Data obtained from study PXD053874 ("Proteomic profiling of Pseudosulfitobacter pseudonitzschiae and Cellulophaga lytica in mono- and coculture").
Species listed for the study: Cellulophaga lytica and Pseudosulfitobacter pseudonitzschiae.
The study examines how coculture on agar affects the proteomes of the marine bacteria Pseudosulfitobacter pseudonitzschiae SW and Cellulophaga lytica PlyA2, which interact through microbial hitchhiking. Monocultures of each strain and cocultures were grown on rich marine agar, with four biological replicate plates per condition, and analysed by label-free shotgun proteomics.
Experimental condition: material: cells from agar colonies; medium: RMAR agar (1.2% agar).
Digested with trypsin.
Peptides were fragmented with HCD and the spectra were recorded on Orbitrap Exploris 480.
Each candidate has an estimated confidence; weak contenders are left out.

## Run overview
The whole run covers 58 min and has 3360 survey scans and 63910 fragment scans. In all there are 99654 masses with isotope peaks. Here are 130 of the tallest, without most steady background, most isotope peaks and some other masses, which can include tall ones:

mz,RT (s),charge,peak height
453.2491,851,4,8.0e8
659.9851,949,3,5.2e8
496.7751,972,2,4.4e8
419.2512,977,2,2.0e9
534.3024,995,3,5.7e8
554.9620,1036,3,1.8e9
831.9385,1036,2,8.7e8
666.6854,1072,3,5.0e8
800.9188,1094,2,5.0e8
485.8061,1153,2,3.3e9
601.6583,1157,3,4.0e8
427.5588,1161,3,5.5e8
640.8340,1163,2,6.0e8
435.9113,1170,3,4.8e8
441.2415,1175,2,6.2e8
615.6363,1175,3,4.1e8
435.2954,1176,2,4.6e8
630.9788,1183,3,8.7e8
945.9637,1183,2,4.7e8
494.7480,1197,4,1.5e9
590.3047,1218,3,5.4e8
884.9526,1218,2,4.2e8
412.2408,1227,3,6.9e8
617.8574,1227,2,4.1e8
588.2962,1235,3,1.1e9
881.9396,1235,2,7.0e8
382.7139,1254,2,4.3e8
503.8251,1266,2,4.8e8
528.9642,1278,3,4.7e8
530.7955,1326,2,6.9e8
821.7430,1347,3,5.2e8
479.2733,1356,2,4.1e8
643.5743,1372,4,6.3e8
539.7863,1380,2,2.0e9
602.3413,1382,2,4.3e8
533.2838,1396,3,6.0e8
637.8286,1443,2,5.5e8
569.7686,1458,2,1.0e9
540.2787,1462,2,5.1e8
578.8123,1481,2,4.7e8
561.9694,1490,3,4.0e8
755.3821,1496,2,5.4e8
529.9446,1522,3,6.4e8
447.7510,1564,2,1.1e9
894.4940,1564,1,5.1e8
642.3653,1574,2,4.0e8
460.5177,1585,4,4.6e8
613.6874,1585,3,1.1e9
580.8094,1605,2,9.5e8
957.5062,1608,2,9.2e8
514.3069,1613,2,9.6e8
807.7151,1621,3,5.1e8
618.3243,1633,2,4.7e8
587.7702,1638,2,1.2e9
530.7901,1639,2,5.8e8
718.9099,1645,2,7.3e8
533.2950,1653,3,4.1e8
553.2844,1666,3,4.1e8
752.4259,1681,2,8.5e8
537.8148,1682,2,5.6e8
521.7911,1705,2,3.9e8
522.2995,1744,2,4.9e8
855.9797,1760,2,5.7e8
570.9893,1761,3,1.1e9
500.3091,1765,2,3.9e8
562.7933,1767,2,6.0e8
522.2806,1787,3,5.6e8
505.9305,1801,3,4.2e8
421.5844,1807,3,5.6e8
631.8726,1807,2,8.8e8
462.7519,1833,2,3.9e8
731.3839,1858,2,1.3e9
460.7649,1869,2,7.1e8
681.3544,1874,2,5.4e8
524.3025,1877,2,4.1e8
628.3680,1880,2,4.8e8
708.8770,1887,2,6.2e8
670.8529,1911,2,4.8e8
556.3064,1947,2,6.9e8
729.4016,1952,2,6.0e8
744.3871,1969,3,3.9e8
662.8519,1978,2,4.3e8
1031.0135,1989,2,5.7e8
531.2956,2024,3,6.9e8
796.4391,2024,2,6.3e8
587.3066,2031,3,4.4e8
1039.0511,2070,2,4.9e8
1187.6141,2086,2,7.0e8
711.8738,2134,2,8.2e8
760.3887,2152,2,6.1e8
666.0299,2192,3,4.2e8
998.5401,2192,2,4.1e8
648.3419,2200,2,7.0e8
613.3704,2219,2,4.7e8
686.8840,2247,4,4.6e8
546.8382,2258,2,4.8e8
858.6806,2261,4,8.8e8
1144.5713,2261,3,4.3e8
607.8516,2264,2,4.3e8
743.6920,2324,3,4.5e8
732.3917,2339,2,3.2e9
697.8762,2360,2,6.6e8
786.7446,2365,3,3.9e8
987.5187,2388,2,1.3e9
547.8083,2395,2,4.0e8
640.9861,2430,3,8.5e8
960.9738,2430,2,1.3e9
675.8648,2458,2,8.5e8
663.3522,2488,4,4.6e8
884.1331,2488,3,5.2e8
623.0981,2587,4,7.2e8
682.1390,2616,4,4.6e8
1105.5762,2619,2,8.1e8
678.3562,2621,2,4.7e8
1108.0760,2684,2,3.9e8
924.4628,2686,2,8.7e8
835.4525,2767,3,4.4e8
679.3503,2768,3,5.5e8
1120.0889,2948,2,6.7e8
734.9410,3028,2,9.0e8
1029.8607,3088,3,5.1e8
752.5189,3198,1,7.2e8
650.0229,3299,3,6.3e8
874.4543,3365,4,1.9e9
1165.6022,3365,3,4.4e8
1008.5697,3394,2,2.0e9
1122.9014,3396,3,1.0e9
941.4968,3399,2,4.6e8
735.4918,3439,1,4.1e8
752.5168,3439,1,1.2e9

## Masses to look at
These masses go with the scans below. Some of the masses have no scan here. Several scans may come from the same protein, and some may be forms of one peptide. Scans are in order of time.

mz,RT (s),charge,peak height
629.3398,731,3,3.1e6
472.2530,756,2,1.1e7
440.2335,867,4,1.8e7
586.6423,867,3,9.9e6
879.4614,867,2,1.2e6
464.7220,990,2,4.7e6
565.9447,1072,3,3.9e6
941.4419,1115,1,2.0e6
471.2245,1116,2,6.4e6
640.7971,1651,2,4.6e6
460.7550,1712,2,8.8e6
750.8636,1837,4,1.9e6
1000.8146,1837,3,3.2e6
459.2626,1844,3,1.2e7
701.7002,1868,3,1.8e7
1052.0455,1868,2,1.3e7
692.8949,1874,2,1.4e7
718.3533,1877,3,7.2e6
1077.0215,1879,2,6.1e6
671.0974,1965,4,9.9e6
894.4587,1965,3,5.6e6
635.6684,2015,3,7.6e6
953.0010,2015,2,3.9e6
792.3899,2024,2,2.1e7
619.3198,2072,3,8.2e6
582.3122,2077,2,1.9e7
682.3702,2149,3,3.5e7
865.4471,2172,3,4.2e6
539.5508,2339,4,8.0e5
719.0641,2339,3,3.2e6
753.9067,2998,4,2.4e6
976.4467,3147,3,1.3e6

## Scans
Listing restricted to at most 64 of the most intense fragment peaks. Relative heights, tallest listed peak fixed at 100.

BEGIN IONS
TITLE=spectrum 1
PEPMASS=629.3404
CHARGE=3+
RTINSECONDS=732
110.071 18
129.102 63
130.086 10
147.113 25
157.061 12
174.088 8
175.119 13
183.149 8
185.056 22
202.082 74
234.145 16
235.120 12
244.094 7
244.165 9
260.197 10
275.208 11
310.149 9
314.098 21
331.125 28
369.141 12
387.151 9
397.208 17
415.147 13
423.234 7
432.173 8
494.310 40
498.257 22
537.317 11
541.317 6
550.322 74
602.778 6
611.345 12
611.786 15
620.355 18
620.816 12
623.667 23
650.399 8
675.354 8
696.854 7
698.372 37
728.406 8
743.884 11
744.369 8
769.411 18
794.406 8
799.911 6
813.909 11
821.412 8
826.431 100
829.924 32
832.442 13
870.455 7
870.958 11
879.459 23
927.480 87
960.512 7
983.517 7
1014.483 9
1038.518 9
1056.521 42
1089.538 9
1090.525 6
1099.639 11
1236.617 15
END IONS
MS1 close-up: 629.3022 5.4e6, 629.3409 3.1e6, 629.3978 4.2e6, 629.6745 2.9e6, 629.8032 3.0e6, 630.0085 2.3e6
Proposed peptide: KVATHLFEQSNHPHIK (almost certain, 99%)
Source protein: 37kDa nucleoid-associated protein (Celly_0091, F0RFW6)
Fragment matches:
y1-H2O 129.102
y4 494.310
y14++ 829.924
y1 147.113
y15++ 879.459
p-NH3+++ 623.667
imm H 110.071
y10 1236.617
y7 832.442
b15++ iso1 870.958
b14++ 813.909
b5 537.317
y12++ 743.884
y1-NH3 130.086
y2 260.197
y9 1089.538
int ATH 310.149
y13++ 794.406
b6 650.399
y14-NH3++ 821.412
y11++ 675.354
int ATHL 423.234
b12++ 696.854
y8 960.512
b15++ 870.455
Likely interfering peptide: SNETGASLTYSK [z=2] - b2 202.082, y2 234.145, b3 331.125, y3 397.208, b4 432.173, y4 498.257, y5 611.345, y6 698.372, y7 769.411, y8 826.431, y9 927.480, y10 1056.521

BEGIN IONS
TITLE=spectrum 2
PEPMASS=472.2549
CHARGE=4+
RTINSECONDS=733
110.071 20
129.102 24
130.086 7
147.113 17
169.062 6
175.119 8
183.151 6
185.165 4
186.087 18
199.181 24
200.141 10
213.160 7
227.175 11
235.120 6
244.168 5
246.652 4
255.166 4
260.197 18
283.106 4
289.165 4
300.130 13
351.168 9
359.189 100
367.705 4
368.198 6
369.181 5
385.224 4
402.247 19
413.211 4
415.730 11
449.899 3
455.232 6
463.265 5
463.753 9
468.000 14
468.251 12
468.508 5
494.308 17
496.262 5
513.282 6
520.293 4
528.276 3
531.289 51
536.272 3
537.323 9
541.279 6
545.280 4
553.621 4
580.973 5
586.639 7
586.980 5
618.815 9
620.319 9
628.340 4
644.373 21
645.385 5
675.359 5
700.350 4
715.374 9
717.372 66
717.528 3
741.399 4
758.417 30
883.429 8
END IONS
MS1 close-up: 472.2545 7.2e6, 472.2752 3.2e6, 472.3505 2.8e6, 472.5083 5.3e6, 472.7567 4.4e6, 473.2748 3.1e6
The same neutral mass as scan 1, in a different charge state and at about the same time. Shared peaks include scan 1's b5, y1, y2, y4 and y11++.
Proposed peptide: KVATHLFEQSNHPHIK (highly likely, 90%)
Source protein: 37kDa nucleoid-associated protein (Celly_0091, F0RFW6)
Fragment matches:
y1-H2O 129.102
imm H 110.071
y2 260.197
y4 494.308
y1 147.113
p-NH3++++ 468.000
p-NH3++++ iso1 468.251
b8++ 463.753
y10++ 618.815
b5 537.323
y1-NH3 130.086
y15+++ 586.639
y11++ 675.359
y12+++ 496.262
y9++ 545.280
b5-NH3 520.293
y14+++ 553.621
y9-H2O++ 536.272
Likely interfering peptide: ANNIELNR [z=2] - y1 175.119, b2 186.087, y2 289.165, b3 300.130, y3 402.247, y4 531.289, y5 644.373, y6 758.417

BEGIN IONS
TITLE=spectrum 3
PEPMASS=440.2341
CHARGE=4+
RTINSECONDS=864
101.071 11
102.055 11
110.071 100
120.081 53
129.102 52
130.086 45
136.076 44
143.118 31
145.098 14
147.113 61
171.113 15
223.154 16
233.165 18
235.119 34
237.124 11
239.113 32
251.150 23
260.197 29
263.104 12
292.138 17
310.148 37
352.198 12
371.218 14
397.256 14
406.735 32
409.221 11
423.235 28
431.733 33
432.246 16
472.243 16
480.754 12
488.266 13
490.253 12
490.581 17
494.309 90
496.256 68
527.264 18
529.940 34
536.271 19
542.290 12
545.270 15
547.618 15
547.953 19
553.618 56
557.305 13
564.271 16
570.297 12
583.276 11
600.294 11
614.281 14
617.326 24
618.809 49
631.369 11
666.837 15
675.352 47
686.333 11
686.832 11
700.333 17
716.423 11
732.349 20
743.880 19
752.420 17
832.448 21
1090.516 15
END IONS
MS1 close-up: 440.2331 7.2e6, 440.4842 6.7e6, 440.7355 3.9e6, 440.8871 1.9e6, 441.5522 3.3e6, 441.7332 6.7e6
Compared with scan 2, the neutral mass is about 128.08 Da lighter. Recurring here: scan 2's y1, y2, y4, y9++, y10++, y11++, y12+++ and y14+++.
Proposed peptide: VATHLFEQSNHPHIK (almost certain, 99%)
Source protein: 37kDa nucleoid-associated protein (Celly_0091, F0RFW6)
Fragment matches:
imm H 110.071
y4 494.309
y12+++ 496.256
y1 147.113
y14+++ 553.618
imm F 120.081
y1-H2O 129.102
y10++ 618.809
y11++ 675.352
y1-NH3 130.086
int ATH 310.148
int HP 235.119
y13+++ 529.940
int TH 239.113
a2 143.118
y2 260.197
int ATHL 423.235
int HL 251.150
y7 832.448
y12++ 743.880
y9-H2O++ 536.271
int HLFE 527.264
y8-NH3++ 472.243
int HL-CO 223.154
b2 171.113
y11-NH3++ 666.837
y9++ 545.270
y3 397.256
y8++ 480.754
int THL 352.198
b4 409.221
imm E 102.055
y5 631.369
imm Q 101.071

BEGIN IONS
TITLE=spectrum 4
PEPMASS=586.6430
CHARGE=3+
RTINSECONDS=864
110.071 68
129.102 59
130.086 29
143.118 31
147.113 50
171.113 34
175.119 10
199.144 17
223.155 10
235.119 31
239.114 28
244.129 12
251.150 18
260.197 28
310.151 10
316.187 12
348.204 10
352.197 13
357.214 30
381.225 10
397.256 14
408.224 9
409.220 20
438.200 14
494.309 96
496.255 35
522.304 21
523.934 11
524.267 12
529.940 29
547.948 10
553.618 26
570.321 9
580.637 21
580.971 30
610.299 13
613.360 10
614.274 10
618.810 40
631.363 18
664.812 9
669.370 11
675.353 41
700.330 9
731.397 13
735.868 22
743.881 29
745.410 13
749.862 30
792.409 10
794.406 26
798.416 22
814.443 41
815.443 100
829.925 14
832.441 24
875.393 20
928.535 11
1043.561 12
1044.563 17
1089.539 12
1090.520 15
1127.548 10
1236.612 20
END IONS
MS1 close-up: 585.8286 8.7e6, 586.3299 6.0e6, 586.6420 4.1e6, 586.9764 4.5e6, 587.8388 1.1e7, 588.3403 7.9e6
Same neutral mass as scan 3, at another charge and at about the same time. The peaks in common include that scan's y5, y7, y10++, y11++, y12++, y12+++, y13+++ and y14+++.
Proposed peptide: VATHLFEQSNHPHIK (almost certain, 99%)
Source protein: 37kDa nucleoid-associated protein (Celly_0091, F0RFW6)
Fragment matches:
y4 494.309
imm H 110.071
y1-H2O 129.102
y1 147.113
y11++ 675.353
y10++ 618.810
y12+++ 496.255
b2 171.113
int HP 235.119
a2 143.118
p-NH3+++ 580.971
b13++ 749.862
y13+++ 529.940
y1-NH3 130.086
y12++ 743.881
y2 260.197
int TH 239.114
y13++ 794.406
y14+++ 553.618
y7 832.441
b7 798.416
p-H2O+++ 580.637
b5 522.304
y10 1236.612
b4 409.220
int HL 251.150
y5 631.363
y14++ 829.925
y3 397.256
y10-NH3++ 610.299
int THL 352.197
y6 745.410
y9 1089.539
y5++ 316.187
b6 669.370
a4 381.225
b10 1127.548
int PHI 348.204
int HL-CO 223.155
int ATH 310.151

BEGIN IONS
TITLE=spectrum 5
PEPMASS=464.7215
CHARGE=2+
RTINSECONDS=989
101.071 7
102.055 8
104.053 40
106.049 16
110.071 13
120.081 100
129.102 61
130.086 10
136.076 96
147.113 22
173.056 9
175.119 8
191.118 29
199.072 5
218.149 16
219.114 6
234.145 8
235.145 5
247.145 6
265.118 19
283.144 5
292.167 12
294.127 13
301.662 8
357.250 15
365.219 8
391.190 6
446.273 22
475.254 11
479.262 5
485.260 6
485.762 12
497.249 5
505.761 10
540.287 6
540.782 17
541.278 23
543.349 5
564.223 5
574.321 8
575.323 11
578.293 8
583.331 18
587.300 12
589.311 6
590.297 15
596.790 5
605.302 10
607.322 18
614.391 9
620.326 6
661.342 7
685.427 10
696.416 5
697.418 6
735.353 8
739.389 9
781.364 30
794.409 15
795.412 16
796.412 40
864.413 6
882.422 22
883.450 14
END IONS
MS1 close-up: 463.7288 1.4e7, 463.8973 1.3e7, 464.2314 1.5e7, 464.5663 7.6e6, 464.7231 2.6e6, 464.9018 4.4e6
Proposed peptide: FC[+71.0371]QNFAK (highly likely, 90%)
Source protein: 37kDa nucleoid-associated protein (Celly_0091, F0RFW6)
Fragment matches:
imm F 120.081
y1-H2O 129.102
y6 781.364
y1 147.113
y5 607.322
y2 218.149
y5-NH3 590.297
a2 294.127
y1-NH3 130.086
y3 365.219
imm Q 101.071
y6++ 391.190
b4 564.223
y4 479.262

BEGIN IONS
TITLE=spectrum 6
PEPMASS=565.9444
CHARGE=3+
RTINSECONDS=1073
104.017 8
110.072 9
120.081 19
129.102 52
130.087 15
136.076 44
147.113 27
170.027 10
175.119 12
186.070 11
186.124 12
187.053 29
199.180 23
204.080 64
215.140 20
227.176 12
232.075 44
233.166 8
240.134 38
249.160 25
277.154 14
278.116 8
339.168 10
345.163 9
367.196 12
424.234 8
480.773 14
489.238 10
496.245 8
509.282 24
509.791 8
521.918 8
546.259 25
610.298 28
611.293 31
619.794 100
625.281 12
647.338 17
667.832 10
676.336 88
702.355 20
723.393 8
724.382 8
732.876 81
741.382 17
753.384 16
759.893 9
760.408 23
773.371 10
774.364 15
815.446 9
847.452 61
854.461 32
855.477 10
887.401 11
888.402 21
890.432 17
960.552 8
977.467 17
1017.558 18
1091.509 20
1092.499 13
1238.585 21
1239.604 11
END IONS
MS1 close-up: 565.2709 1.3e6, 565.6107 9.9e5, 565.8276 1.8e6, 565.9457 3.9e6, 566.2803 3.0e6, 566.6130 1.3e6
Proposed peptide: GC[+71.0371]LIFNSHKEEGYK (highly likely, 90%)
Source protein: 37kDa nucleoid-associated protein (Celly_0091, F0RFW6)
Fragment matches:
y10++ 619.794
y11++ 676.336
y12++ 732.876
a2 204.080
y1-H2O 129.102
imm Y 136.076
b2 232.075
y1 147.113
y9++ 546.259
int LI-CO 199.180
y10 1238.585
y9 1091.509
imm F 120.081
y8 977.467
y7 890.432
y6 753.384
y1-NH3 130.087
int LI 227.176
y5 625.281
y3 367.196
y8++ 489.238
b3 345.163
imm H 110.072
y4 496.245

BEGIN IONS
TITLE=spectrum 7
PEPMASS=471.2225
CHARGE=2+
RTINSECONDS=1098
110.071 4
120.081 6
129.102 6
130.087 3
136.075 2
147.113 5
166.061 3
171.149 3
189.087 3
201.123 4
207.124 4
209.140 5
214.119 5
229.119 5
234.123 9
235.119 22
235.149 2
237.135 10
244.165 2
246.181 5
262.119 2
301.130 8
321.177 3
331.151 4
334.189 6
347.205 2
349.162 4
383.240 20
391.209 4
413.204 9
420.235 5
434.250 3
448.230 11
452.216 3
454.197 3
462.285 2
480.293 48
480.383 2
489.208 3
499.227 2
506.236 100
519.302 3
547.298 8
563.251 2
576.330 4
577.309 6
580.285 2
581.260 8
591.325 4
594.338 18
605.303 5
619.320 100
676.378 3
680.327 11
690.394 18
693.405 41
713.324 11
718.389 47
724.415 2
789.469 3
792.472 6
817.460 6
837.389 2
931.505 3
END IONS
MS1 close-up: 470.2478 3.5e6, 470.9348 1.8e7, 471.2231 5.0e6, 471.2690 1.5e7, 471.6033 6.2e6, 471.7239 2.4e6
Proposed peptide: NFVEMSSK (highly likely, 90%)
Source protein: Kynurenine 3-monooxygenase (kmo, F0RAN6)
Fragment matches:
y6 680.327
a2 234.123
y5 581.260
y1-H2O 129.102
imm F 120.081
y1 147.113
y3 321.177
y4 452.216
y1-NH3 130.087
y5-H2O 563.251
b2 262.119
Likely interfering peptide: RYADLVVNPHVK [z=3] - y2 246.181, y3 383.240, b3 391.209, y4 480.293, b4 506.236, y5 594.338, b5 619.320, y6 693.405, b6 718.389, y7 792.472, b7 817.460, b8 931.505

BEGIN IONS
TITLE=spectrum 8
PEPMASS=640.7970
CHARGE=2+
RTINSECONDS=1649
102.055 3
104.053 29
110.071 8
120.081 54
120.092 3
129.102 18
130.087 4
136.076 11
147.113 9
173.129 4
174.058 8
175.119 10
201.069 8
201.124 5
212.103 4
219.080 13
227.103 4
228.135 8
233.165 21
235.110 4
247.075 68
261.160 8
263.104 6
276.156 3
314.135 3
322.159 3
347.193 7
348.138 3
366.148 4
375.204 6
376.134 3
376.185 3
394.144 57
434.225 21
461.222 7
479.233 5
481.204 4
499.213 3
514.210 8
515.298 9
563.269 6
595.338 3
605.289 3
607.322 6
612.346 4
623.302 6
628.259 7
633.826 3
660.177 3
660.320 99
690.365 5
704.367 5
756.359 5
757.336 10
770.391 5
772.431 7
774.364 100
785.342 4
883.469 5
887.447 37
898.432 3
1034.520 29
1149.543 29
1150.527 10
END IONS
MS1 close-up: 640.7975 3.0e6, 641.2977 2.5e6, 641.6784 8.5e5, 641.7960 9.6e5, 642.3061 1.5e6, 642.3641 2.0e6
Proposed peptide: MDFINPESAEK (almost certain, 99%)
Source protein: 37kDa nucleoid-associated protein (Celly_0091, F0RFW6)
Fragment matches:
y7 774.364
y6 660.320
b2 247.075
b3 394.144
imm F 120.081
y8 887.447
y9 1034.520
imm M 104.053
y10 1149.543
y4 434.225
int FI-CO 233.165
y1-H2O 129.102
a2 219.080
y7-NH3 757.336
y1 147.113
int IN 228.135
int FI 261.160
y3 347.193
int FIN 375.204
y5 563.269
int DF 263.104
y7-H2O 756.359
int DF-CO 235.110
int NP 212.103
int PE 227.103
y1-NH3 130.087
a3 366.148
int PES 314.135
int DFI 376.185
imm E 102.055
b3-H2O 376.134
y2 276.156

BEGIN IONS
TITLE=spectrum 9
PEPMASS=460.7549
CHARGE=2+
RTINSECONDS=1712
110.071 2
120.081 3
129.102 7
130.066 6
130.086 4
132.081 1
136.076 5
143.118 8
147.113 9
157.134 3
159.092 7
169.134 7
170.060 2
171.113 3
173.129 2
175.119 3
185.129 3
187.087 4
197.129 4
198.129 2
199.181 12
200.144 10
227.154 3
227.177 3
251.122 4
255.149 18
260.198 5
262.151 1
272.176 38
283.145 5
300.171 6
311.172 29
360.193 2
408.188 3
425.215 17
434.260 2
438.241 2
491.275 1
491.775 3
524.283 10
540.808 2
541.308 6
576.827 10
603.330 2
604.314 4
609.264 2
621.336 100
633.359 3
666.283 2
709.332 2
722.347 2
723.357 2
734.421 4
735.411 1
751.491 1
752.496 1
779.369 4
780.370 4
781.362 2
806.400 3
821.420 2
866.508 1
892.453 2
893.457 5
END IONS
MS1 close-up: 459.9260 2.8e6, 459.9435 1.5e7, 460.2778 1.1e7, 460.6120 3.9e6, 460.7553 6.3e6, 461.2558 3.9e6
Proposed peptide: WLPVYSR (almost certain, 99%)
Source protein: Kynurenine 3-monooxygenase (kmo, F0RAN6)
Fragment matches:
y5 621.336
a2 272.176
y5++ 311.172
y3 425.215
y4 524.283
int PV-CO 169.134
imm W 159.092
b2 300.171
imm Y 136.076
int PV 197.129
y6 734.421
y5-NH3 604.314
y1 175.119
y3-NH3 408.188
y5-H2O 603.330
int PVY 360.193
y2 262.151

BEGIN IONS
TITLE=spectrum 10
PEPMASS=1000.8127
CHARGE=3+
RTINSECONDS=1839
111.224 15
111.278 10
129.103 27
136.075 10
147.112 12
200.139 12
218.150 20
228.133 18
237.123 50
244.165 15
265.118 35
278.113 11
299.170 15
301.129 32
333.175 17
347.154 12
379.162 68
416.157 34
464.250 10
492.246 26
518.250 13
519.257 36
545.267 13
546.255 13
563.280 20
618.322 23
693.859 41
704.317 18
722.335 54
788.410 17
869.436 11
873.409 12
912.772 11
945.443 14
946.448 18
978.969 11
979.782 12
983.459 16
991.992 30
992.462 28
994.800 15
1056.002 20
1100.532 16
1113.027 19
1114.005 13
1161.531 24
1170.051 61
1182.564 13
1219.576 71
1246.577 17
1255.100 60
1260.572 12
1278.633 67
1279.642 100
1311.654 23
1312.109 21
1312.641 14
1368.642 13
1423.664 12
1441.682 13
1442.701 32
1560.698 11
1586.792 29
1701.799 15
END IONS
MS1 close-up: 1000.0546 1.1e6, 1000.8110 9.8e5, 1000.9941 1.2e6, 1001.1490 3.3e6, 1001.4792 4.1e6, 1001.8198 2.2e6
Proposed peptide: TYNLAVNNGENHLHGGTTGFDAVVWDAK (highly likely, 90%)
Source protein: Aldose 1-epimerase (Celly_1099, F0RFI0)
Fragment matches:
y23++ 1219.576
b3 379.162
y22++ 1170.051
y24++ 1255.100
a2 237.123
y4 519.257
b2 265.118
y1-H2O 129.103
b4 492.246
y22-NH3++ 1161.531
y5 618.322
y25++ 1311.654
b5 563.280
y2 218.150
y20++ 1056.002
y21++ 1113.027
int NL 228.133
y3 333.175
y24-NH3++ 1246.577
p-H2O+++ 994.800
int NLA 299.170
b5-H2O 545.267
b5-NH3 546.255
y27-NH3++ 1441.682
y26++ 1368.642
b8-NH3 873.409
y2-H2O 200.139
y1 147.112
y14 1423.664
int YN 278.113
b14-NH3 1560.698
y26+++ 912.772
a4 464.250
imm Y 136.075

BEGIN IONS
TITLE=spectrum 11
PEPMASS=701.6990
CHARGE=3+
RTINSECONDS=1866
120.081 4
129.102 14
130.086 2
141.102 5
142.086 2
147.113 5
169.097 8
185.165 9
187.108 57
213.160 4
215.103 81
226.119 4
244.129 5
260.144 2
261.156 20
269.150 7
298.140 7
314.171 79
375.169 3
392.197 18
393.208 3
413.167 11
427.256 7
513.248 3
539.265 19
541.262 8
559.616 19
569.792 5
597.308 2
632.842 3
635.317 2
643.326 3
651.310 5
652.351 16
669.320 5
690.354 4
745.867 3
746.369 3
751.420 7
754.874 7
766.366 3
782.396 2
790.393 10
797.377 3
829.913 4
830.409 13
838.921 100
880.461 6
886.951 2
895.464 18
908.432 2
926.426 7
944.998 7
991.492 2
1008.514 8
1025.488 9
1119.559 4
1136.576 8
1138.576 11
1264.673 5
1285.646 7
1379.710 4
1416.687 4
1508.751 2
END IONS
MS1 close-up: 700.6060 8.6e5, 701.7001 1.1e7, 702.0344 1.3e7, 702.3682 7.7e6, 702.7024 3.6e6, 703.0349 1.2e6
Proposed peptide: DVVLPAEDKQQEVLFMNK (almost certain, 99%)
Source protein: 37kDa nucleoid-associated protein (Celly_0091, F0RFW6)
Fragment matches:
y14++ 838.921
b2 215.103
b3 314.171
a2 187.108
y2 261.156
y4 539.265
y15++ 895.464
y3 392.197
y5 652.351
y1-H2O 129.102
y14-NH3++ 830.409
int PAED 413.167
y13++ 790.393
int VL-CO 185.165
int PAEDK 541.262
y9 1136.576
int PA 169.097
y8 1008.514
y16++ 944.998
y12++ 754.874
y6 751.420
int PAE 298.140
b4 427.256
y7 880.461
y1 147.113
int PA-CO 141.102
y10 1264.673
y2-NH3 244.129
int PAEDKQ 669.320
int VL 213.160
y14-H2O++ 829.913
y11 1379.710
y9-NH3 1119.559
y11++ 690.354
imm F 120.081
y12-NH3++ 746.369
y10++ 632.842
y12-H2O++ 745.867
y3-NH3 375.169
y15-NH3++ 886.951
y1-NH3 130.086
y8-NH3 991.492
y5-NH3 635.317
y12 1508.751
y15+++ 597.308

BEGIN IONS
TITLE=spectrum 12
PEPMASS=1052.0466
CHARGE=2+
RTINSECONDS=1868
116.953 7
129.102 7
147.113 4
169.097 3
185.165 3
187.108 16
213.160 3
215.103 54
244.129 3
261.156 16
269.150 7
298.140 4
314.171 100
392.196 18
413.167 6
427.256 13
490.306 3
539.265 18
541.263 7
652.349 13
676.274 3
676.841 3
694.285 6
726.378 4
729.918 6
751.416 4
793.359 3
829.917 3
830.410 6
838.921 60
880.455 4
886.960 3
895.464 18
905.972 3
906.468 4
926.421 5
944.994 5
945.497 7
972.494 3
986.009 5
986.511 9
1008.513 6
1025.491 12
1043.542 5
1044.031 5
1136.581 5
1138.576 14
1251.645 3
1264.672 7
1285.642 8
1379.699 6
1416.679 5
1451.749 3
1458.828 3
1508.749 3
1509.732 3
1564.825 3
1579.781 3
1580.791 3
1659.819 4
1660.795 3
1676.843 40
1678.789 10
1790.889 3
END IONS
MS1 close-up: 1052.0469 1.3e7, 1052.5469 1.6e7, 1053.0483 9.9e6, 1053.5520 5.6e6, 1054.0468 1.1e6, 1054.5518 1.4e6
Same neutral mass as scan 11, in a different charge state and at about the same time. Shared peaks include that scan's y8, y9, y10, y11, y12, y14++, y15++ and y16++.
Proposed peptide: DVVLPAEDKQQEVLFMNK (almost certain, 99%)
Source protein: 37kDa nucleoid-associated protein (Celly_0091, F0RFW6)
Fragment matches:
b3 314.171
y14++ 838.921
b2 215.103
y14 1676.843
y15++ 895.464
y4 539.265
y3 392.196
y2 261.156
a2 187.108
b4 427.256
y5 652.349
y17-NH3++ iso1 986.511
y1-H2O 129.102
int PAEDK 541.263
y10 1264.672
y16++ iso1 945.497
y14-NH3++ 830.410
int PAED 413.167
y11 1379.699
y8 1008.513
y17-NH3++ 986.009
p-NH3++ 1043.542
y9 1136.581
y16++ 944.994
y14-NH3 1659.819
b13++ 726.378
y6 751.416
y1 147.113
y7 880.455
int PAE 298.140
y12 1508.749
y2-NH3 244.129
b12++ 676.841
int VL-CO 185.165
y13 iso1 1580.791
y14-H2O++ 829.917
y15-NH3++ 886.960
y13 1579.781
b14 1564.825
b13 1451.749
int VL 213.160
int PA 169.097

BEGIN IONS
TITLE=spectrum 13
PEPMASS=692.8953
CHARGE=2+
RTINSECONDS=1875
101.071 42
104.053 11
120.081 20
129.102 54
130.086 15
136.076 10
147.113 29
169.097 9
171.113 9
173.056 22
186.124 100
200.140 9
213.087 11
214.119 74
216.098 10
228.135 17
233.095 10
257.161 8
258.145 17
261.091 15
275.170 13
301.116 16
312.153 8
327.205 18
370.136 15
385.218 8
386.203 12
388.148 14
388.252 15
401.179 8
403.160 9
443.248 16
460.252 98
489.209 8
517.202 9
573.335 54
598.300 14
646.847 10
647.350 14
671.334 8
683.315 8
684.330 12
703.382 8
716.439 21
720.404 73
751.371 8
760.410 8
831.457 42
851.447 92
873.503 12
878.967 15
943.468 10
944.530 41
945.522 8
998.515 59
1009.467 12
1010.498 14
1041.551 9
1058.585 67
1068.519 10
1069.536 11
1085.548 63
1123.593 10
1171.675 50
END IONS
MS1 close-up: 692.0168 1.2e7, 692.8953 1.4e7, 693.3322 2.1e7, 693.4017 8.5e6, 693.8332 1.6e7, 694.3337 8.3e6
Proposed peptide: NVINLDTNIQIK (about even, 50%) or NVINLDTNIIQK (about even, 50%)
The order of two neighbouring residues is in doubt.
Source protein: 37kDa nucleoid-associated protein (Celly_0091, F0RFW6), if the peptide is right
Fragment matches for the leading candidate:
a2 186.124
b2 214.119
y9 1058.585
y1-H2O 129.102
y10 1171.675
imm Q 101.071
y7 831.457
y8 944.530
y1 147.113
y6 716.439
b3 327.205
y1-NH3 130.086
y3 388.252
y9-NH3 1041.551

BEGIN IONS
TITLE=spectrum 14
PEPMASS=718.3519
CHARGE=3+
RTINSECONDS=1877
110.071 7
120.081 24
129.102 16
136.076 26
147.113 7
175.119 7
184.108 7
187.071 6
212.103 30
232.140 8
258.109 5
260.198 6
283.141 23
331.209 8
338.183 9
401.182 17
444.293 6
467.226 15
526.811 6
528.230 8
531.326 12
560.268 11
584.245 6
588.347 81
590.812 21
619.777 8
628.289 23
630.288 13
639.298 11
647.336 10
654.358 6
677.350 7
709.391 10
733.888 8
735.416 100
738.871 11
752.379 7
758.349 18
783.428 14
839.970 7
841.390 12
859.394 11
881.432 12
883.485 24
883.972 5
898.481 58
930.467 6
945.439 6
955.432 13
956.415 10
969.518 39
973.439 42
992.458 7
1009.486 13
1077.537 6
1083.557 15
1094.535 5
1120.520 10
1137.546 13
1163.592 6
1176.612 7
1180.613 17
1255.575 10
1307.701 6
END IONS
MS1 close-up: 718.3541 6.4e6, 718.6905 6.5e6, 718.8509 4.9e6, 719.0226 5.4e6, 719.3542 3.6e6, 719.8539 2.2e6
Proposed peptide: SLHEYQTNPNAYFGSIVGR (almost certain, 99%)
Source protein: Aldose 1-epimerase (Celly_1099, F0RFI0)
Fragment matches:
y7 735.416
y6 588.347
y8 898.481
b8 973.439
y9 969.518
int NP 212.103
imm Y 136.076
imm F 120.081
b11++ 628.289
int PNA 283.141
y11++ 590.812
b6 758.349
y11 1180.613
b4 467.226
y10 1083.557
b5 630.288
b8-H2O 955.432
b7-H2O 841.390
y5 531.326
b7 859.394
b8-NH3 956.415
b11 1255.575
b3 338.183
b11-NH3++ 619.777
y2 232.140
y3 331.209
int NP-CO 184.108
y1 175.119
imm H 110.071
y11-NH3 1163.592
a8 945.439
y4 444.293
Likely interfering peptide: DAIQQEIFDETK [z=2] - y1 147.113, b2 187.071, y5 639.298, y6 752.379, y7 881.432, y8 1009.486, y9 1137.546

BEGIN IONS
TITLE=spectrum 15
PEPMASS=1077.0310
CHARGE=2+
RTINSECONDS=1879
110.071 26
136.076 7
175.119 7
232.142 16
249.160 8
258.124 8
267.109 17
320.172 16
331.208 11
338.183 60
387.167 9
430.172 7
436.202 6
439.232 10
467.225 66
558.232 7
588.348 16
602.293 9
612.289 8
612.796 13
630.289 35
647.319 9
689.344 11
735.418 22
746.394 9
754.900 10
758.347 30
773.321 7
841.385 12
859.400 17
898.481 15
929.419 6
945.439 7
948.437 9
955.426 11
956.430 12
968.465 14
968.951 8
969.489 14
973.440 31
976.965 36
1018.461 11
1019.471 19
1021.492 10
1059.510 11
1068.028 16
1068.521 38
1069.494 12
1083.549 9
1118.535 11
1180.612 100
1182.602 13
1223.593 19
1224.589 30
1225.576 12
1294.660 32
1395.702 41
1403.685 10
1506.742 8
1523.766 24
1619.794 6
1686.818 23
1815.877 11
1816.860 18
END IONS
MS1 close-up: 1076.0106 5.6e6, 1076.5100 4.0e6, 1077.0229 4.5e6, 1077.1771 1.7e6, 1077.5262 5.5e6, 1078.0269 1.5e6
Same neutral mass as scan 14, in a different charge state and at about the same time. The peaks in common include scan 14's y1, y2, y3, y6, y7, y8, y10 and y11.
Proposed peptide: SLHEYQTNPNAYFGSIVGR (almost certain, 99%)
Source protein: Aldose 1-epimerase (Celly_1099, F0RFI0)
Fragment matches:
y11 1180.612
b4 467.225
b3 338.183
y13 1395.702
p-NH3++ 1068.521
y17++ 976.965
b5 630.289
y12 1294.660
b8 973.440
b6 758.347
imm H 110.071
y14 1523.766
y15 1686.818
y7 735.418
int HE 267.109
b7 859.400
y2 232.142
p-H2O++ 1068.028
b3-H2O 320.172
y6 588.348
y8 898.481
y17-NH3++ 968.465
b8-H2O iso1 956.430
b7-H2O 841.385
y13-H2O++ 689.344
b8-H2O 955.426
y16 1815.877
y3 331.208
a4 439.232
a5 602.293
y10 1083.549
y14-NH3 1506.742
int HEYQ 558.232
a8 945.439
imm Y 136.076
y1 175.119
int HEY 430.172

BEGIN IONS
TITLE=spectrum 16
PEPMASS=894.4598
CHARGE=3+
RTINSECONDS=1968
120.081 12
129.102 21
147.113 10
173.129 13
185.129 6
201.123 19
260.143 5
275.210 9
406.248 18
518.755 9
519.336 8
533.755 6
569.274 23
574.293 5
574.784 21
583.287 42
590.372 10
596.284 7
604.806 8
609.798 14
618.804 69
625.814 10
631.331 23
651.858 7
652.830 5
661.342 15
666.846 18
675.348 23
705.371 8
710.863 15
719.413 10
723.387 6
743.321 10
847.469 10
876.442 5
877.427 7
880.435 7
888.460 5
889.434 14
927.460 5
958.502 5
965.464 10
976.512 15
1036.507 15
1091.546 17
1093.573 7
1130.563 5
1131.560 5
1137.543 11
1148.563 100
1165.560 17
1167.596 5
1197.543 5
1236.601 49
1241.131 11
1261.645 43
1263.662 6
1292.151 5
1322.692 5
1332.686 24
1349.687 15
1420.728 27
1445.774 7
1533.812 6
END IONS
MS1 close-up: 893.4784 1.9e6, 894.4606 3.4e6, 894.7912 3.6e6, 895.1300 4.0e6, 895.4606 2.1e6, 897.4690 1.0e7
Proposed peptide: VTFSNRPYAEALALGDEQEAIMKK (almost certain, 99%)
Source protein: Kynurenine 3-monooxygenase (kmo, F0RAN6)
Fragment matches:
y10 1148.563
b11++ 618.804
b11 1236.601
y11 1261.645
b10++ 583.287
b13 1420.728
y12 1332.686
y11++ 631.331
b12++ 675.348
y10++ 574.784
y1-H2O 129.102
b2 201.123
y12++ 666.846
y3 406.248
b10 1165.560
y9 1091.546
b12 1349.687
y8 976.512
b13++ 710.863
b9 1036.507
b11-H2O++ 609.798
a2 173.129
imm F 120.081
y22++ 1241.131
y7 847.469
y1 147.113
y6 719.413
y5 590.372
y2 275.210
y4 519.336
b6 705.371
y13 1445.774
y13++ 723.387
int AL 185.129
b14 1533.812
p-H2O+++ 888.460
y8-H2O 958.502
y10-H2O iso1 1131.560
y21++ 1167.596
y10-H2O 1130.563
int MK 260.143

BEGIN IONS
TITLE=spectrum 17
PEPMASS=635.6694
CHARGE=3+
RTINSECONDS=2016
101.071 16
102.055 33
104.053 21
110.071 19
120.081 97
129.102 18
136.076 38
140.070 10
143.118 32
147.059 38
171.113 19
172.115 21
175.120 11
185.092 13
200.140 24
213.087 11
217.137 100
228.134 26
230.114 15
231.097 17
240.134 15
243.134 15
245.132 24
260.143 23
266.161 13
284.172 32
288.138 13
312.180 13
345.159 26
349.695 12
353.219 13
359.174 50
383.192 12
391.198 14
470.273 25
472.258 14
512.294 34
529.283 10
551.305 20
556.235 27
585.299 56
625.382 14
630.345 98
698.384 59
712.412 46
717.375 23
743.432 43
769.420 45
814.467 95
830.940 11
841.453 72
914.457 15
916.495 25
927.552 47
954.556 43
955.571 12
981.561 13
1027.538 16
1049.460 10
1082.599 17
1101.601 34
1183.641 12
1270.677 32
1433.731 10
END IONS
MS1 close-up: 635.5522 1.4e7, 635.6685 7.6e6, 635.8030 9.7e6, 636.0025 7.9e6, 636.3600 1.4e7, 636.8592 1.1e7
Proposed peptide: MINLYSTQIESISIHR (almost certain, 99%)
Source protein: 37kDa nucleoid-associated protein (Celly_0091, F0RFW6)
Fragment matches:
a2 217.137
y7 841.453
b3 359.174
y6 712.412
imm Y 136.076
y4 512.294
imm E 102.055
y11 1270.677
b2 245.132
y12++ 717.375
imm M 104.053
imm H 110.071
y9 1082.599
imm Q 101.071
int NLY 391.198
y5 625.382
b4 472.258
y2 312.180
y10 1183.641
y1 175.120
y14++ 830.940
y12 1433.731
Likely interfering peptide: QTTENPWDKYETEFALDSVHK [z=4] - b2 230.114, y2 284.172, y4 470.273, y5 585.299, y6 698.384, y7 769.420, y8 916.495

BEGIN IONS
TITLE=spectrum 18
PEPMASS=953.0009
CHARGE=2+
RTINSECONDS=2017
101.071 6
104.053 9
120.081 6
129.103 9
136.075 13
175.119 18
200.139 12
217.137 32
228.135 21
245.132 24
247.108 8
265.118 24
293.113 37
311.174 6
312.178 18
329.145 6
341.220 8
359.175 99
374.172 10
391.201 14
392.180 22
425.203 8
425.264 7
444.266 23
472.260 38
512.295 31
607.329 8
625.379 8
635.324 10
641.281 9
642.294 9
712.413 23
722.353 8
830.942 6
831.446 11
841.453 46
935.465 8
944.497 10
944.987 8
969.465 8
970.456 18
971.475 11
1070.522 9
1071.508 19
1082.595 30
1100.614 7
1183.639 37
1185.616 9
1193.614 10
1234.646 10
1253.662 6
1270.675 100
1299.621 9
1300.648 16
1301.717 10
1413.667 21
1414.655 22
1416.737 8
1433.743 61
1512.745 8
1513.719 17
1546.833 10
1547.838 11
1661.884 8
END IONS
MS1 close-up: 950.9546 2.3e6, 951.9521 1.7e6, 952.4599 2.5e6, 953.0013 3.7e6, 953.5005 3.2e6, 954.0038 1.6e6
Same neutral mass as scan 17, at another charge and at about the same time. Recurring here: that scan's y5, y6, y7, y9, y10, y11, y12 and y14++.
Proposed peptide: MINLYSTQIESISIHR (almost certain, 99%)
Source protein: 37kDa nucleoid-associated protein (Celly_0091, F0RFW6)
Fragment matches:
y11 1270.675
b3 359.175
y12 1433.743
y7 841.453
b4 472.260
y10 1183.639
a2 217.137
y4 512.295
y9 1082.595
b2 245.132
a4 444.266
y6 712.413
int IN 228.135
y2 312.178
y1 175.119
int NLY 391.201
imm Y 136.075
int IN-CO 200.139
y14++ iso1 831.446
y13 iso1 1547.838
b5 635.324
p-NH3++ 944.497
y13 1546.833
imm M 104.053
y5 625.379
b6 722.353
a5 607.329
int INL 341.220
y3 425.264
y11-NH3 1253.662
y14++ 830.942
imm Q 101.071

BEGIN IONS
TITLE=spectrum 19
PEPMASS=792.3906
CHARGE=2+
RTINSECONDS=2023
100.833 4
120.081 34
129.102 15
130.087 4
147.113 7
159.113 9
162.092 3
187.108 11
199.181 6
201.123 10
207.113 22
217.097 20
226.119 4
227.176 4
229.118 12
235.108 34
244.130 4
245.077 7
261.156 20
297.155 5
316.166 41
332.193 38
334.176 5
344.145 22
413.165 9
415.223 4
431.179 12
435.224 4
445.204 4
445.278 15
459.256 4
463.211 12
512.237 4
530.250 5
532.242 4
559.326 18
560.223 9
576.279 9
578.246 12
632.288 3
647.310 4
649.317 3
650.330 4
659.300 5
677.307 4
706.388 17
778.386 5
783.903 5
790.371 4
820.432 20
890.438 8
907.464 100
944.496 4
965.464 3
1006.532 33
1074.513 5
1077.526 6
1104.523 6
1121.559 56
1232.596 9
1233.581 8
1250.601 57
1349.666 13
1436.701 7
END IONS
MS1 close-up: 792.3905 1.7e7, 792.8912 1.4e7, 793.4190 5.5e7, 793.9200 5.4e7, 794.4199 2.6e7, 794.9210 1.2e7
Proposed peptide: FSVEDVSNFNIANK (almost certain, 99%)
Source protein: 37kDa nucleoid-associated protein (Celly_0091, F0RFW6)
Fragment matches:
y8 907.464
y11 1250.601
y10 1121.559
b3-H2O 316.166
y3 332.193
b2 235.108
imm F 120.081
y9 1006.532
int VED 344.145
a2 207.113
y2 261.156
y7 820.432
b2-H2O 217.097
y6 706.388
y4 445.278
y1-H2O 129.102
y12 1349.666
b5 578.246
int SVED 431.179
int VE 229.118
int SV 187.108
int VE-CO 201.123
int SV-CO 159.113
y11-H2O 1232.596
y11-NH3 1233.581
y8-NH3 890.438
y13 1436.701
y1 147.113
int ED 245.077
y10-NH3 1104.523
b3 334.176
b6-H2O 659.300
b4-H2O 445.204
y2-NH3 244.130
y1-NH3 130.087

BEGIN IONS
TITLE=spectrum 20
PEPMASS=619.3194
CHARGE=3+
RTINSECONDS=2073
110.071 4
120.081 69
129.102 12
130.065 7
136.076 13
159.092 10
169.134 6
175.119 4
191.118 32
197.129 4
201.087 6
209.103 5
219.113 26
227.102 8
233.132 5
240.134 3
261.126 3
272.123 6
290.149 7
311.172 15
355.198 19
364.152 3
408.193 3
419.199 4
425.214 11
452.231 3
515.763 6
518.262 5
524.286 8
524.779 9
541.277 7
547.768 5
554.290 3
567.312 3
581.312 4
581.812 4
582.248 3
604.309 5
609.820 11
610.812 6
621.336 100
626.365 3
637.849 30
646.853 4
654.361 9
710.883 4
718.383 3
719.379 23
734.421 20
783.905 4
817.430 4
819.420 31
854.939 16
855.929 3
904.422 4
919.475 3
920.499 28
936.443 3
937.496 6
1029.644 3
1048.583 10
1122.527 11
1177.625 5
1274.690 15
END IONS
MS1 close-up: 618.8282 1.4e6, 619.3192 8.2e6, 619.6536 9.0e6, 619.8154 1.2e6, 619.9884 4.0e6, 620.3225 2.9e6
Against scan 9, this peptide measures about 935.44 Da heavier. The peaks in common include scan 9's y1, y3, y4, y5, y5++ and y6.
Proposed peptide: FAAEYPEKWLPVYSR (almost certain, 99%)
Source protein: Kynurenine 3-monooxygenase (kmo, F0RAN6)
Fragment matches:
y5 621.336
imm F 120.081
a2 191.118
y13++ 819.420
y10++ 637.849
y7 920.499
b2 219.113
y11++ 719.379
y6 734.421
int PEK 355.198
y14++ 854.939
y10 1274.690
y5++ 311.172
imm Y 136.076
y3 425.214
b9 1122.527
imm W 159.092
int PEKWL 654.361
int PE 227.102
y4 524.286
int PEKW 541.277
b3 290.149
int AAE 272.123
int AE 201.087
int PV-CO 169.134
int YPEK 518.262
y5-NH3 604.309
y1 175.119
int PV 197.129
y12++ 783.905
b8 936.443
int AEY 364.152
y3-NH3 408.193
int YP 261.126

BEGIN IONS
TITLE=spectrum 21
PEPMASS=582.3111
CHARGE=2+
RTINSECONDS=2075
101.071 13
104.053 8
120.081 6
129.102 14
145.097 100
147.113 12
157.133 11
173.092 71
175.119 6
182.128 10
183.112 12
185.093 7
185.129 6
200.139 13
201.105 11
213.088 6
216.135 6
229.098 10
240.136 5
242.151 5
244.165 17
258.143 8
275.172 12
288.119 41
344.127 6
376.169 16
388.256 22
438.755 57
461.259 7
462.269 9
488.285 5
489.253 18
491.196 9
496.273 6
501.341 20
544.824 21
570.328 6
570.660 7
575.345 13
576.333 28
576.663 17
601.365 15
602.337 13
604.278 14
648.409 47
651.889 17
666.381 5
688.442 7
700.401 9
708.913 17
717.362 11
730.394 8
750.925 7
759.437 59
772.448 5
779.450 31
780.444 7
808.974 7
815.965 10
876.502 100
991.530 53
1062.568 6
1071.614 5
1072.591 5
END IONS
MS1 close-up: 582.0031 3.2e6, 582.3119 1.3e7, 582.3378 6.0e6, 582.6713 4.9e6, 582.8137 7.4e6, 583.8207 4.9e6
Proposed peptide: TADPMFLLQK (almost certain, 99%)
Source protein: Kynurenine 3-monooxygenase (kmo, F0RAN6)
Fragment matches:
y7 876.502
a2 145.097
b2 173.092
y7++ 438.755
y8 991.530
y5 648.409
b3 288.119
y6 779.450
y3 388.256
y4 501.341
int PMFL 489.253
int PMF 376.169
y1-H2O 129.102
imm Q 101.071
int PMFLL 602.337
y2 275.172
y1 147.113
int DPMF 491.196
imm M 104.053
y2-NH3 258.143
int PMFLLQ 730.394
int DP-CO 185.093
imm F 120.081
y9 1062.568
int DPM 344.127
int DP 213.088
y8++ 496.273
int LQ 242.151

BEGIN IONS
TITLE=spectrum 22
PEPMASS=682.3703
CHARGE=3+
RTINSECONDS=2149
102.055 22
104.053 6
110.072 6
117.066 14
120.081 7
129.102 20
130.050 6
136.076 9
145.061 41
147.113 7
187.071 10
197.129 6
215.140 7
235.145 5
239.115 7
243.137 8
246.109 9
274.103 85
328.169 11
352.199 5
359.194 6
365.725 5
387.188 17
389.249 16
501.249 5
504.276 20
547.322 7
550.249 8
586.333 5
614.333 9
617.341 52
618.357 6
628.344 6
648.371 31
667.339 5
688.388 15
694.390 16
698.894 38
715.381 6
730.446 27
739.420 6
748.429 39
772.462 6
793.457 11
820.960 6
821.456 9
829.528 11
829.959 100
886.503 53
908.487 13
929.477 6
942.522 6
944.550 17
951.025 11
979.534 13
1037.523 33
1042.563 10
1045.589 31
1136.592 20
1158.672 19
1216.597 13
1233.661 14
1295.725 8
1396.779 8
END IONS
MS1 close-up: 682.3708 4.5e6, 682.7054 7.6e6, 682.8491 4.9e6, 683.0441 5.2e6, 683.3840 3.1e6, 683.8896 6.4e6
Proposed peptide: SGELYVTHLTDVLLDNKK (almost certain, 99%)
Source protein: 37kDa nucleoid-associated protein (Celly_0091, F0RFW6)
Fragment matches:
y14++ 829.959
b3 274.103
y15++ 886.503
b2 145.061
y13++ 748.429
y12++ 698.894
y11++ 648.371
y9 1045.589
y6 730.446
imm E 102.055
y1-H2O 129.102
y4 504.276
y10 1158.672
b4 387.188
y8 944.550
y3 389.249
a2 117.066
b11 1216.597
y17++ 979.534
y16++ 951.025
int GE 187.071
imm Y 136.076
y14-NH3++ 821.456
a3 246.109
y11 1295.725
y12 1396.779
b5 550.249
int TH 239.115
y1 147.113
int LT 215.140
a4 359.194
y14-H2O++ 820.960
y13-H2O++ 739.420
imm H 110.072
int LT-H2O 197.129
y6++ 365.725
int THL 352.199
int YVTH 501.249

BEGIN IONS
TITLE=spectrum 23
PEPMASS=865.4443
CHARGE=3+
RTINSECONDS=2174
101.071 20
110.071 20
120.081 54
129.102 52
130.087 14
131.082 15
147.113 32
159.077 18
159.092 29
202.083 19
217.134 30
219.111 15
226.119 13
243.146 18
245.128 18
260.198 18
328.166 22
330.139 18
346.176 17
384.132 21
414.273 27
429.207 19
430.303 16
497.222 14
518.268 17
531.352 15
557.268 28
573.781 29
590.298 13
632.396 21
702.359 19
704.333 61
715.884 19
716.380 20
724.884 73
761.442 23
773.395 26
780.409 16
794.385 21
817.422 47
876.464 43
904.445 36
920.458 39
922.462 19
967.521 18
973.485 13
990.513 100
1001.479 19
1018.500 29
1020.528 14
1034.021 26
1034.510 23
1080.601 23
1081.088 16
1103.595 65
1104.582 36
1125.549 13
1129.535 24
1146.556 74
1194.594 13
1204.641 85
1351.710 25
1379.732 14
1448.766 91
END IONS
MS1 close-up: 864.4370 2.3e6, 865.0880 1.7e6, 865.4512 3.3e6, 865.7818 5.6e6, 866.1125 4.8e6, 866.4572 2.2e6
Proposed peptide: NKGEGAFLSNQPFTLNDETTGLLK (almost certain, 99%)
Source protein: 37kDa nucleoid-associated protein (Celly_0091, F0RFW6)
Fragment matches:
y9 990.513
y13 1448.766
y11 1204.641
b11 1146.556
y13++ 724.884
y10 1103.595
b7 704.333
imm F 120.081
y1-H2O 129.102
b8 817.422
y8 876.464
b9 904.445
y1 147.113
int PF-CO 217.134
b10 1018.500
b11++ 573.781
b6 557.268
y12 1351.710
b11-NH3 1129.535
y7 761.442
int PFT-H2O 328.166
y6 632.396
b15-NH3++ 794.385
imm Q 101.071
y13-NH3++ 716.380
b4 429.207
b10-NH3 1001.479
y13-H2O++ 715.884
int SN 202.083
int SNQ 330.139
b2 243.146
int PF 245.128
int TG 159.077
y2 260.198
int PFT 346.176
y14-NH3++ 780.409
y4 430.303
int TG-CO 131.082
int AF 219.111
y5 531.352
y1-NH3 130.087
b2-NH3 226.119
y9-NH3 973.485

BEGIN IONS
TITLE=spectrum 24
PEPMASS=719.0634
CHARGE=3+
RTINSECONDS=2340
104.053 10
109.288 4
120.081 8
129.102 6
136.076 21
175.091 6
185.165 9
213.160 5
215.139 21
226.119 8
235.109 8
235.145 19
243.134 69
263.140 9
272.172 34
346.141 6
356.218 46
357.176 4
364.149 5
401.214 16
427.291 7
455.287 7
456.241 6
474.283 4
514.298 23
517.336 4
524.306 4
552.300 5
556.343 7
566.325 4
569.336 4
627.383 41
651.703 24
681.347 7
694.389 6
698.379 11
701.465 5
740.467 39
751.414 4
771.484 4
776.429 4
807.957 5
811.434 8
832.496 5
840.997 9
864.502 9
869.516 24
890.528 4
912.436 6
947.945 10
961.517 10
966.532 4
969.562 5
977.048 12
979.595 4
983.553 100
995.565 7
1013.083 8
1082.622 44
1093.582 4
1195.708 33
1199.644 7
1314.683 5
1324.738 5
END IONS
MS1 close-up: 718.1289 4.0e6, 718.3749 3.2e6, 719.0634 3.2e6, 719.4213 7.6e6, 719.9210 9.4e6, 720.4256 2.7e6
Proposed peptide: MAPQLLNPKDFEALINGKR (highly likely, 90%)
Source protein: Aldose 1-epimerase (Celly_1099, F0RFI0)
Fragment matches:
y17+++ 651.703
y17++ 977.048
imm M 104.053
y15++ 864.502
imm F 120.081
a2 175.091
y12++ 694.389
y14++ 807.957
y4 474.283
y13++ 751.414
y7 771.484
y9++ 524.306

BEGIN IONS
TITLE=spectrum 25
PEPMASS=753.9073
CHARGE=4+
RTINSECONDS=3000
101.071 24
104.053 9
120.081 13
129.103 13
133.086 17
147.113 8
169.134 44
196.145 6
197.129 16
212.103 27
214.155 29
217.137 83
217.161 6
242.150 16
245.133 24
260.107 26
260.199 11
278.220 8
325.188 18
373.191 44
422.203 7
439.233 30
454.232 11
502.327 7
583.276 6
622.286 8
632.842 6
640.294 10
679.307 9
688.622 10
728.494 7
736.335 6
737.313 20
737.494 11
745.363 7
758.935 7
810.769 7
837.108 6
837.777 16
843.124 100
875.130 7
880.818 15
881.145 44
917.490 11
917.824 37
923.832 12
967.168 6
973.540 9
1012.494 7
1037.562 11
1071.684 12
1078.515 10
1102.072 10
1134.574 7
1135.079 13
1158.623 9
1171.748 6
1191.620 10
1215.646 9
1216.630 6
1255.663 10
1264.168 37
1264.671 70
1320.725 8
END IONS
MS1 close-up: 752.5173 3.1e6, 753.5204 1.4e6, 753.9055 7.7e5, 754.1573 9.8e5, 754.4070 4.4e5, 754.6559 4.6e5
Proposed peptide: IMQLPNIEEKWDSEEVTNKIIELLK (almost certain, 99%)
Source protein: Kynurenine 3-monooxygenase (kmo, F0RAN6)
Fragment matches:
y21+++ 843.124
a2 217.137
y21++ iso1 1264.671
y22+++ iso1 881.145
b3 373.191
y21++ 1264.168
imm Q 101.071
b2 245.133
int LPN 325.188
b21+++ 837.777
y22+++ 880.818
y1-H2O 129.103
y9 1071.684
int PNIE 454.232
y17++ 1037.562
y2 260.199
y18++ 1102.072
y21-NH3++ 1255.663
y20++ 1215.646
imm M 104.053
y19++ 1158.623
y1 147.113
y22++ 1320.725
y4 502.327
y20+++ 810.769
y6 728.494
int PNIEE 583.276
y24+++ 967.168

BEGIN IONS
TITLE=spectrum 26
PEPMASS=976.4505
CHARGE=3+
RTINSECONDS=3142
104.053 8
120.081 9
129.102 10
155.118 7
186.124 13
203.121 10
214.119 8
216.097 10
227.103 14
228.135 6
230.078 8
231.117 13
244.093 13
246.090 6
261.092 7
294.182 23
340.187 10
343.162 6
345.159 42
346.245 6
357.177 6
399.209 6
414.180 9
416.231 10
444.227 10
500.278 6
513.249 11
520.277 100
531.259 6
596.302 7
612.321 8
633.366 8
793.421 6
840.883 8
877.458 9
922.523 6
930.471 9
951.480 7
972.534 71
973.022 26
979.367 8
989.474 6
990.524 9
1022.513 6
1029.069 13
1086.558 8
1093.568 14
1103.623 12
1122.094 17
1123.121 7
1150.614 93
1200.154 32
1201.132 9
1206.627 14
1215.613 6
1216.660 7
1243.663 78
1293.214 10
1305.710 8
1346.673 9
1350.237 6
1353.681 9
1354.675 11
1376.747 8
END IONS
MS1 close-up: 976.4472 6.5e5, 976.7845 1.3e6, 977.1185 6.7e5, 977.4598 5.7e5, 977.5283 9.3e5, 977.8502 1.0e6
Proposed peptide: NDNFEETEFLNEVMENPELIPEFK (highly likely, 90%)
Source protein: 37kDa nucleoid-associated protein (Celly_0091, F0RFW6)
Fragment matches:
y4 520.277
y8 972.534
y2 294.182
y1-H2O 129.102
int PEL 340.187
y11 1346.673
imm F 120.081
b2 230.078
imm M 104.053
y5 633.366
b8 979.367
int LNE 357.177
y10 1215.613
int NEV 343.162
Likely interfering peptide: VMNVSVGGELPAAAEKAVLAAAEEFEKAK [z=3] - b2 231.117, b3 345.159, y3 346.245, b4 444.227, b5 531.259, y8 951.480, y9 1022.513, y12 1305.710, y13 1376.747

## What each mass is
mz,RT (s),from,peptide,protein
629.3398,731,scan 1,KVATHLFEQSNHPHIK,37kDa nucleoid-associated protein (F0RFW6)
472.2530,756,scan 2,KVATHLFEQSNHPHIK,37kDa nucleoid-associated protein (F0RFW6)
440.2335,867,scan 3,VATHLFEQSNHPHIK,37kDa nucleoid-associated protein (F0RFW6)
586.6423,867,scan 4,VATHLFEQSNHPHIK,37kDa nucleoid-associated protein (F0RFW6)
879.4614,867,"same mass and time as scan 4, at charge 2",VATHLFEQSNHPHIK,37kDa nucleoid-associated protein (F0RFW6)
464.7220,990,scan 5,FC[+71.0371]QNFAK,37kDa nucleoid-associated protein (F0RFW6)
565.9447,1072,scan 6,GC[+71.0371]LIFNSHKEEGYK,37kDa nucleoid-associated protein (F0RFW6)
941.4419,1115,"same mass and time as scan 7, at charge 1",NFVEMSSK,kmo
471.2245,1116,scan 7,NFVEMSSK,kmo
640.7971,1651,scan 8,MDFINPESAEK,37kDa nucleoid-associated protein (F0RFW6)
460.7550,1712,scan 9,WLPVYSR,kmo
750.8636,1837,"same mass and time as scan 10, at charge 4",TYNLAVNNGENHLHGGTTGFDAVVWDAK,Aldose 1-epimerase (F0RFI0)
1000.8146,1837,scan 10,TYNLAVNNGENHLHGGTTGFDAVVWDAK,Aldose 1-epimerase (F0RFI0)
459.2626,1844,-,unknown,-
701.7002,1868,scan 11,DVVLPAEDKQQEVLFMNK,37kDa nucleoid-associated protein (F0RFW6)
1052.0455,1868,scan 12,DVVLPAEDKQQEVLFMNK,37kDa nucleoid-associated protein (F0RFW6)
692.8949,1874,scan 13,NVINLDTNIQIK (uncertain),"37kDa nucleoid-associated protein (F0RFW6), if the peptide is right"
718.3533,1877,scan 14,SLHEYQTNPNAYFGSIVGR,Aldose 1-epimerase (F0RFI0)
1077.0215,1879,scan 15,SLHEYQTNPNAYFGSIVGR,Aldose 1-epimerase (F0RFI0)
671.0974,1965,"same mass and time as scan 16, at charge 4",VTFSNRPYAEALALGDEQEAIMKK,kmo
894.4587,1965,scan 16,VTFSNRPYAEALALGDEQEAIMKK,kmo
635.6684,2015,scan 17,MINLYSTQIESISIHR,37kDa nucleoid-associated protein (F0RFW6)
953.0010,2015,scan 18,MINLYSTQIESISIHR,37kDa nucleoid-associated protein (F0RFW6)
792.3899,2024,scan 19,FSVEDVSNFNIANK,37kDa nucleoid-associated protein (F0RFW6)
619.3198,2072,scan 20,FAAEYPEKWLPVYSR,kmo
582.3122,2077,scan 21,TADPMFLLQK,kmo
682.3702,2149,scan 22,SGELYVTHLTDVLLDNKK,37kDa nucleoid-associated protein (F0RFW6)
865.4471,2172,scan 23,NKGEGAFLSNQPFTLNDETTGLLK,37kDa nucleoid-associated protein (F0RFW6)
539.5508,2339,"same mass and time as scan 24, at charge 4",MAPQLLNPKDFEALINGKR,Aldose 1-epimerase (F0RFI0)
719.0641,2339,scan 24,MAPQLLNPKDFEALINGKR,Aldose 1-epimerase (F0RFI0)
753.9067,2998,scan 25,IMQLPNIEEKWDSEEVTNKIIELLK,kmo
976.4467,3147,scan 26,NDNFEETEFLNEVMENPELIPEFK,37kDa nucleoid-associated protein (F0RFW6)

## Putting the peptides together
- Scans 1, 2, 3, 4, 5, 6, 8, 11, 12, 17, 18, 19, 22, 23 and 26: 11 peptides of 37kDa nucleoid-associated protein (Celly_0091, F0RFW6). These scans cover residues 1-16, 21-44, 92-125, 166-179, 216-240, 248-271, 281-294 and 317-327 of its 352 residues. Scan 13 may belong here too.
- Scans 7, 9, 16, 20, 21 and 25: 6 peptides of Kynurenine 3-monooxygenase (kmo, F0RAN6). These scans cover residues 361-378 and 384-447 of its 447 residues.
- Scans 10, 14, 15 and 24: 3 peptides of Aldose 1-epimerase (Celly_1099, F0RFI0). These scans cover residues 1-19, 63-81 and 97-124 of its 353 residues.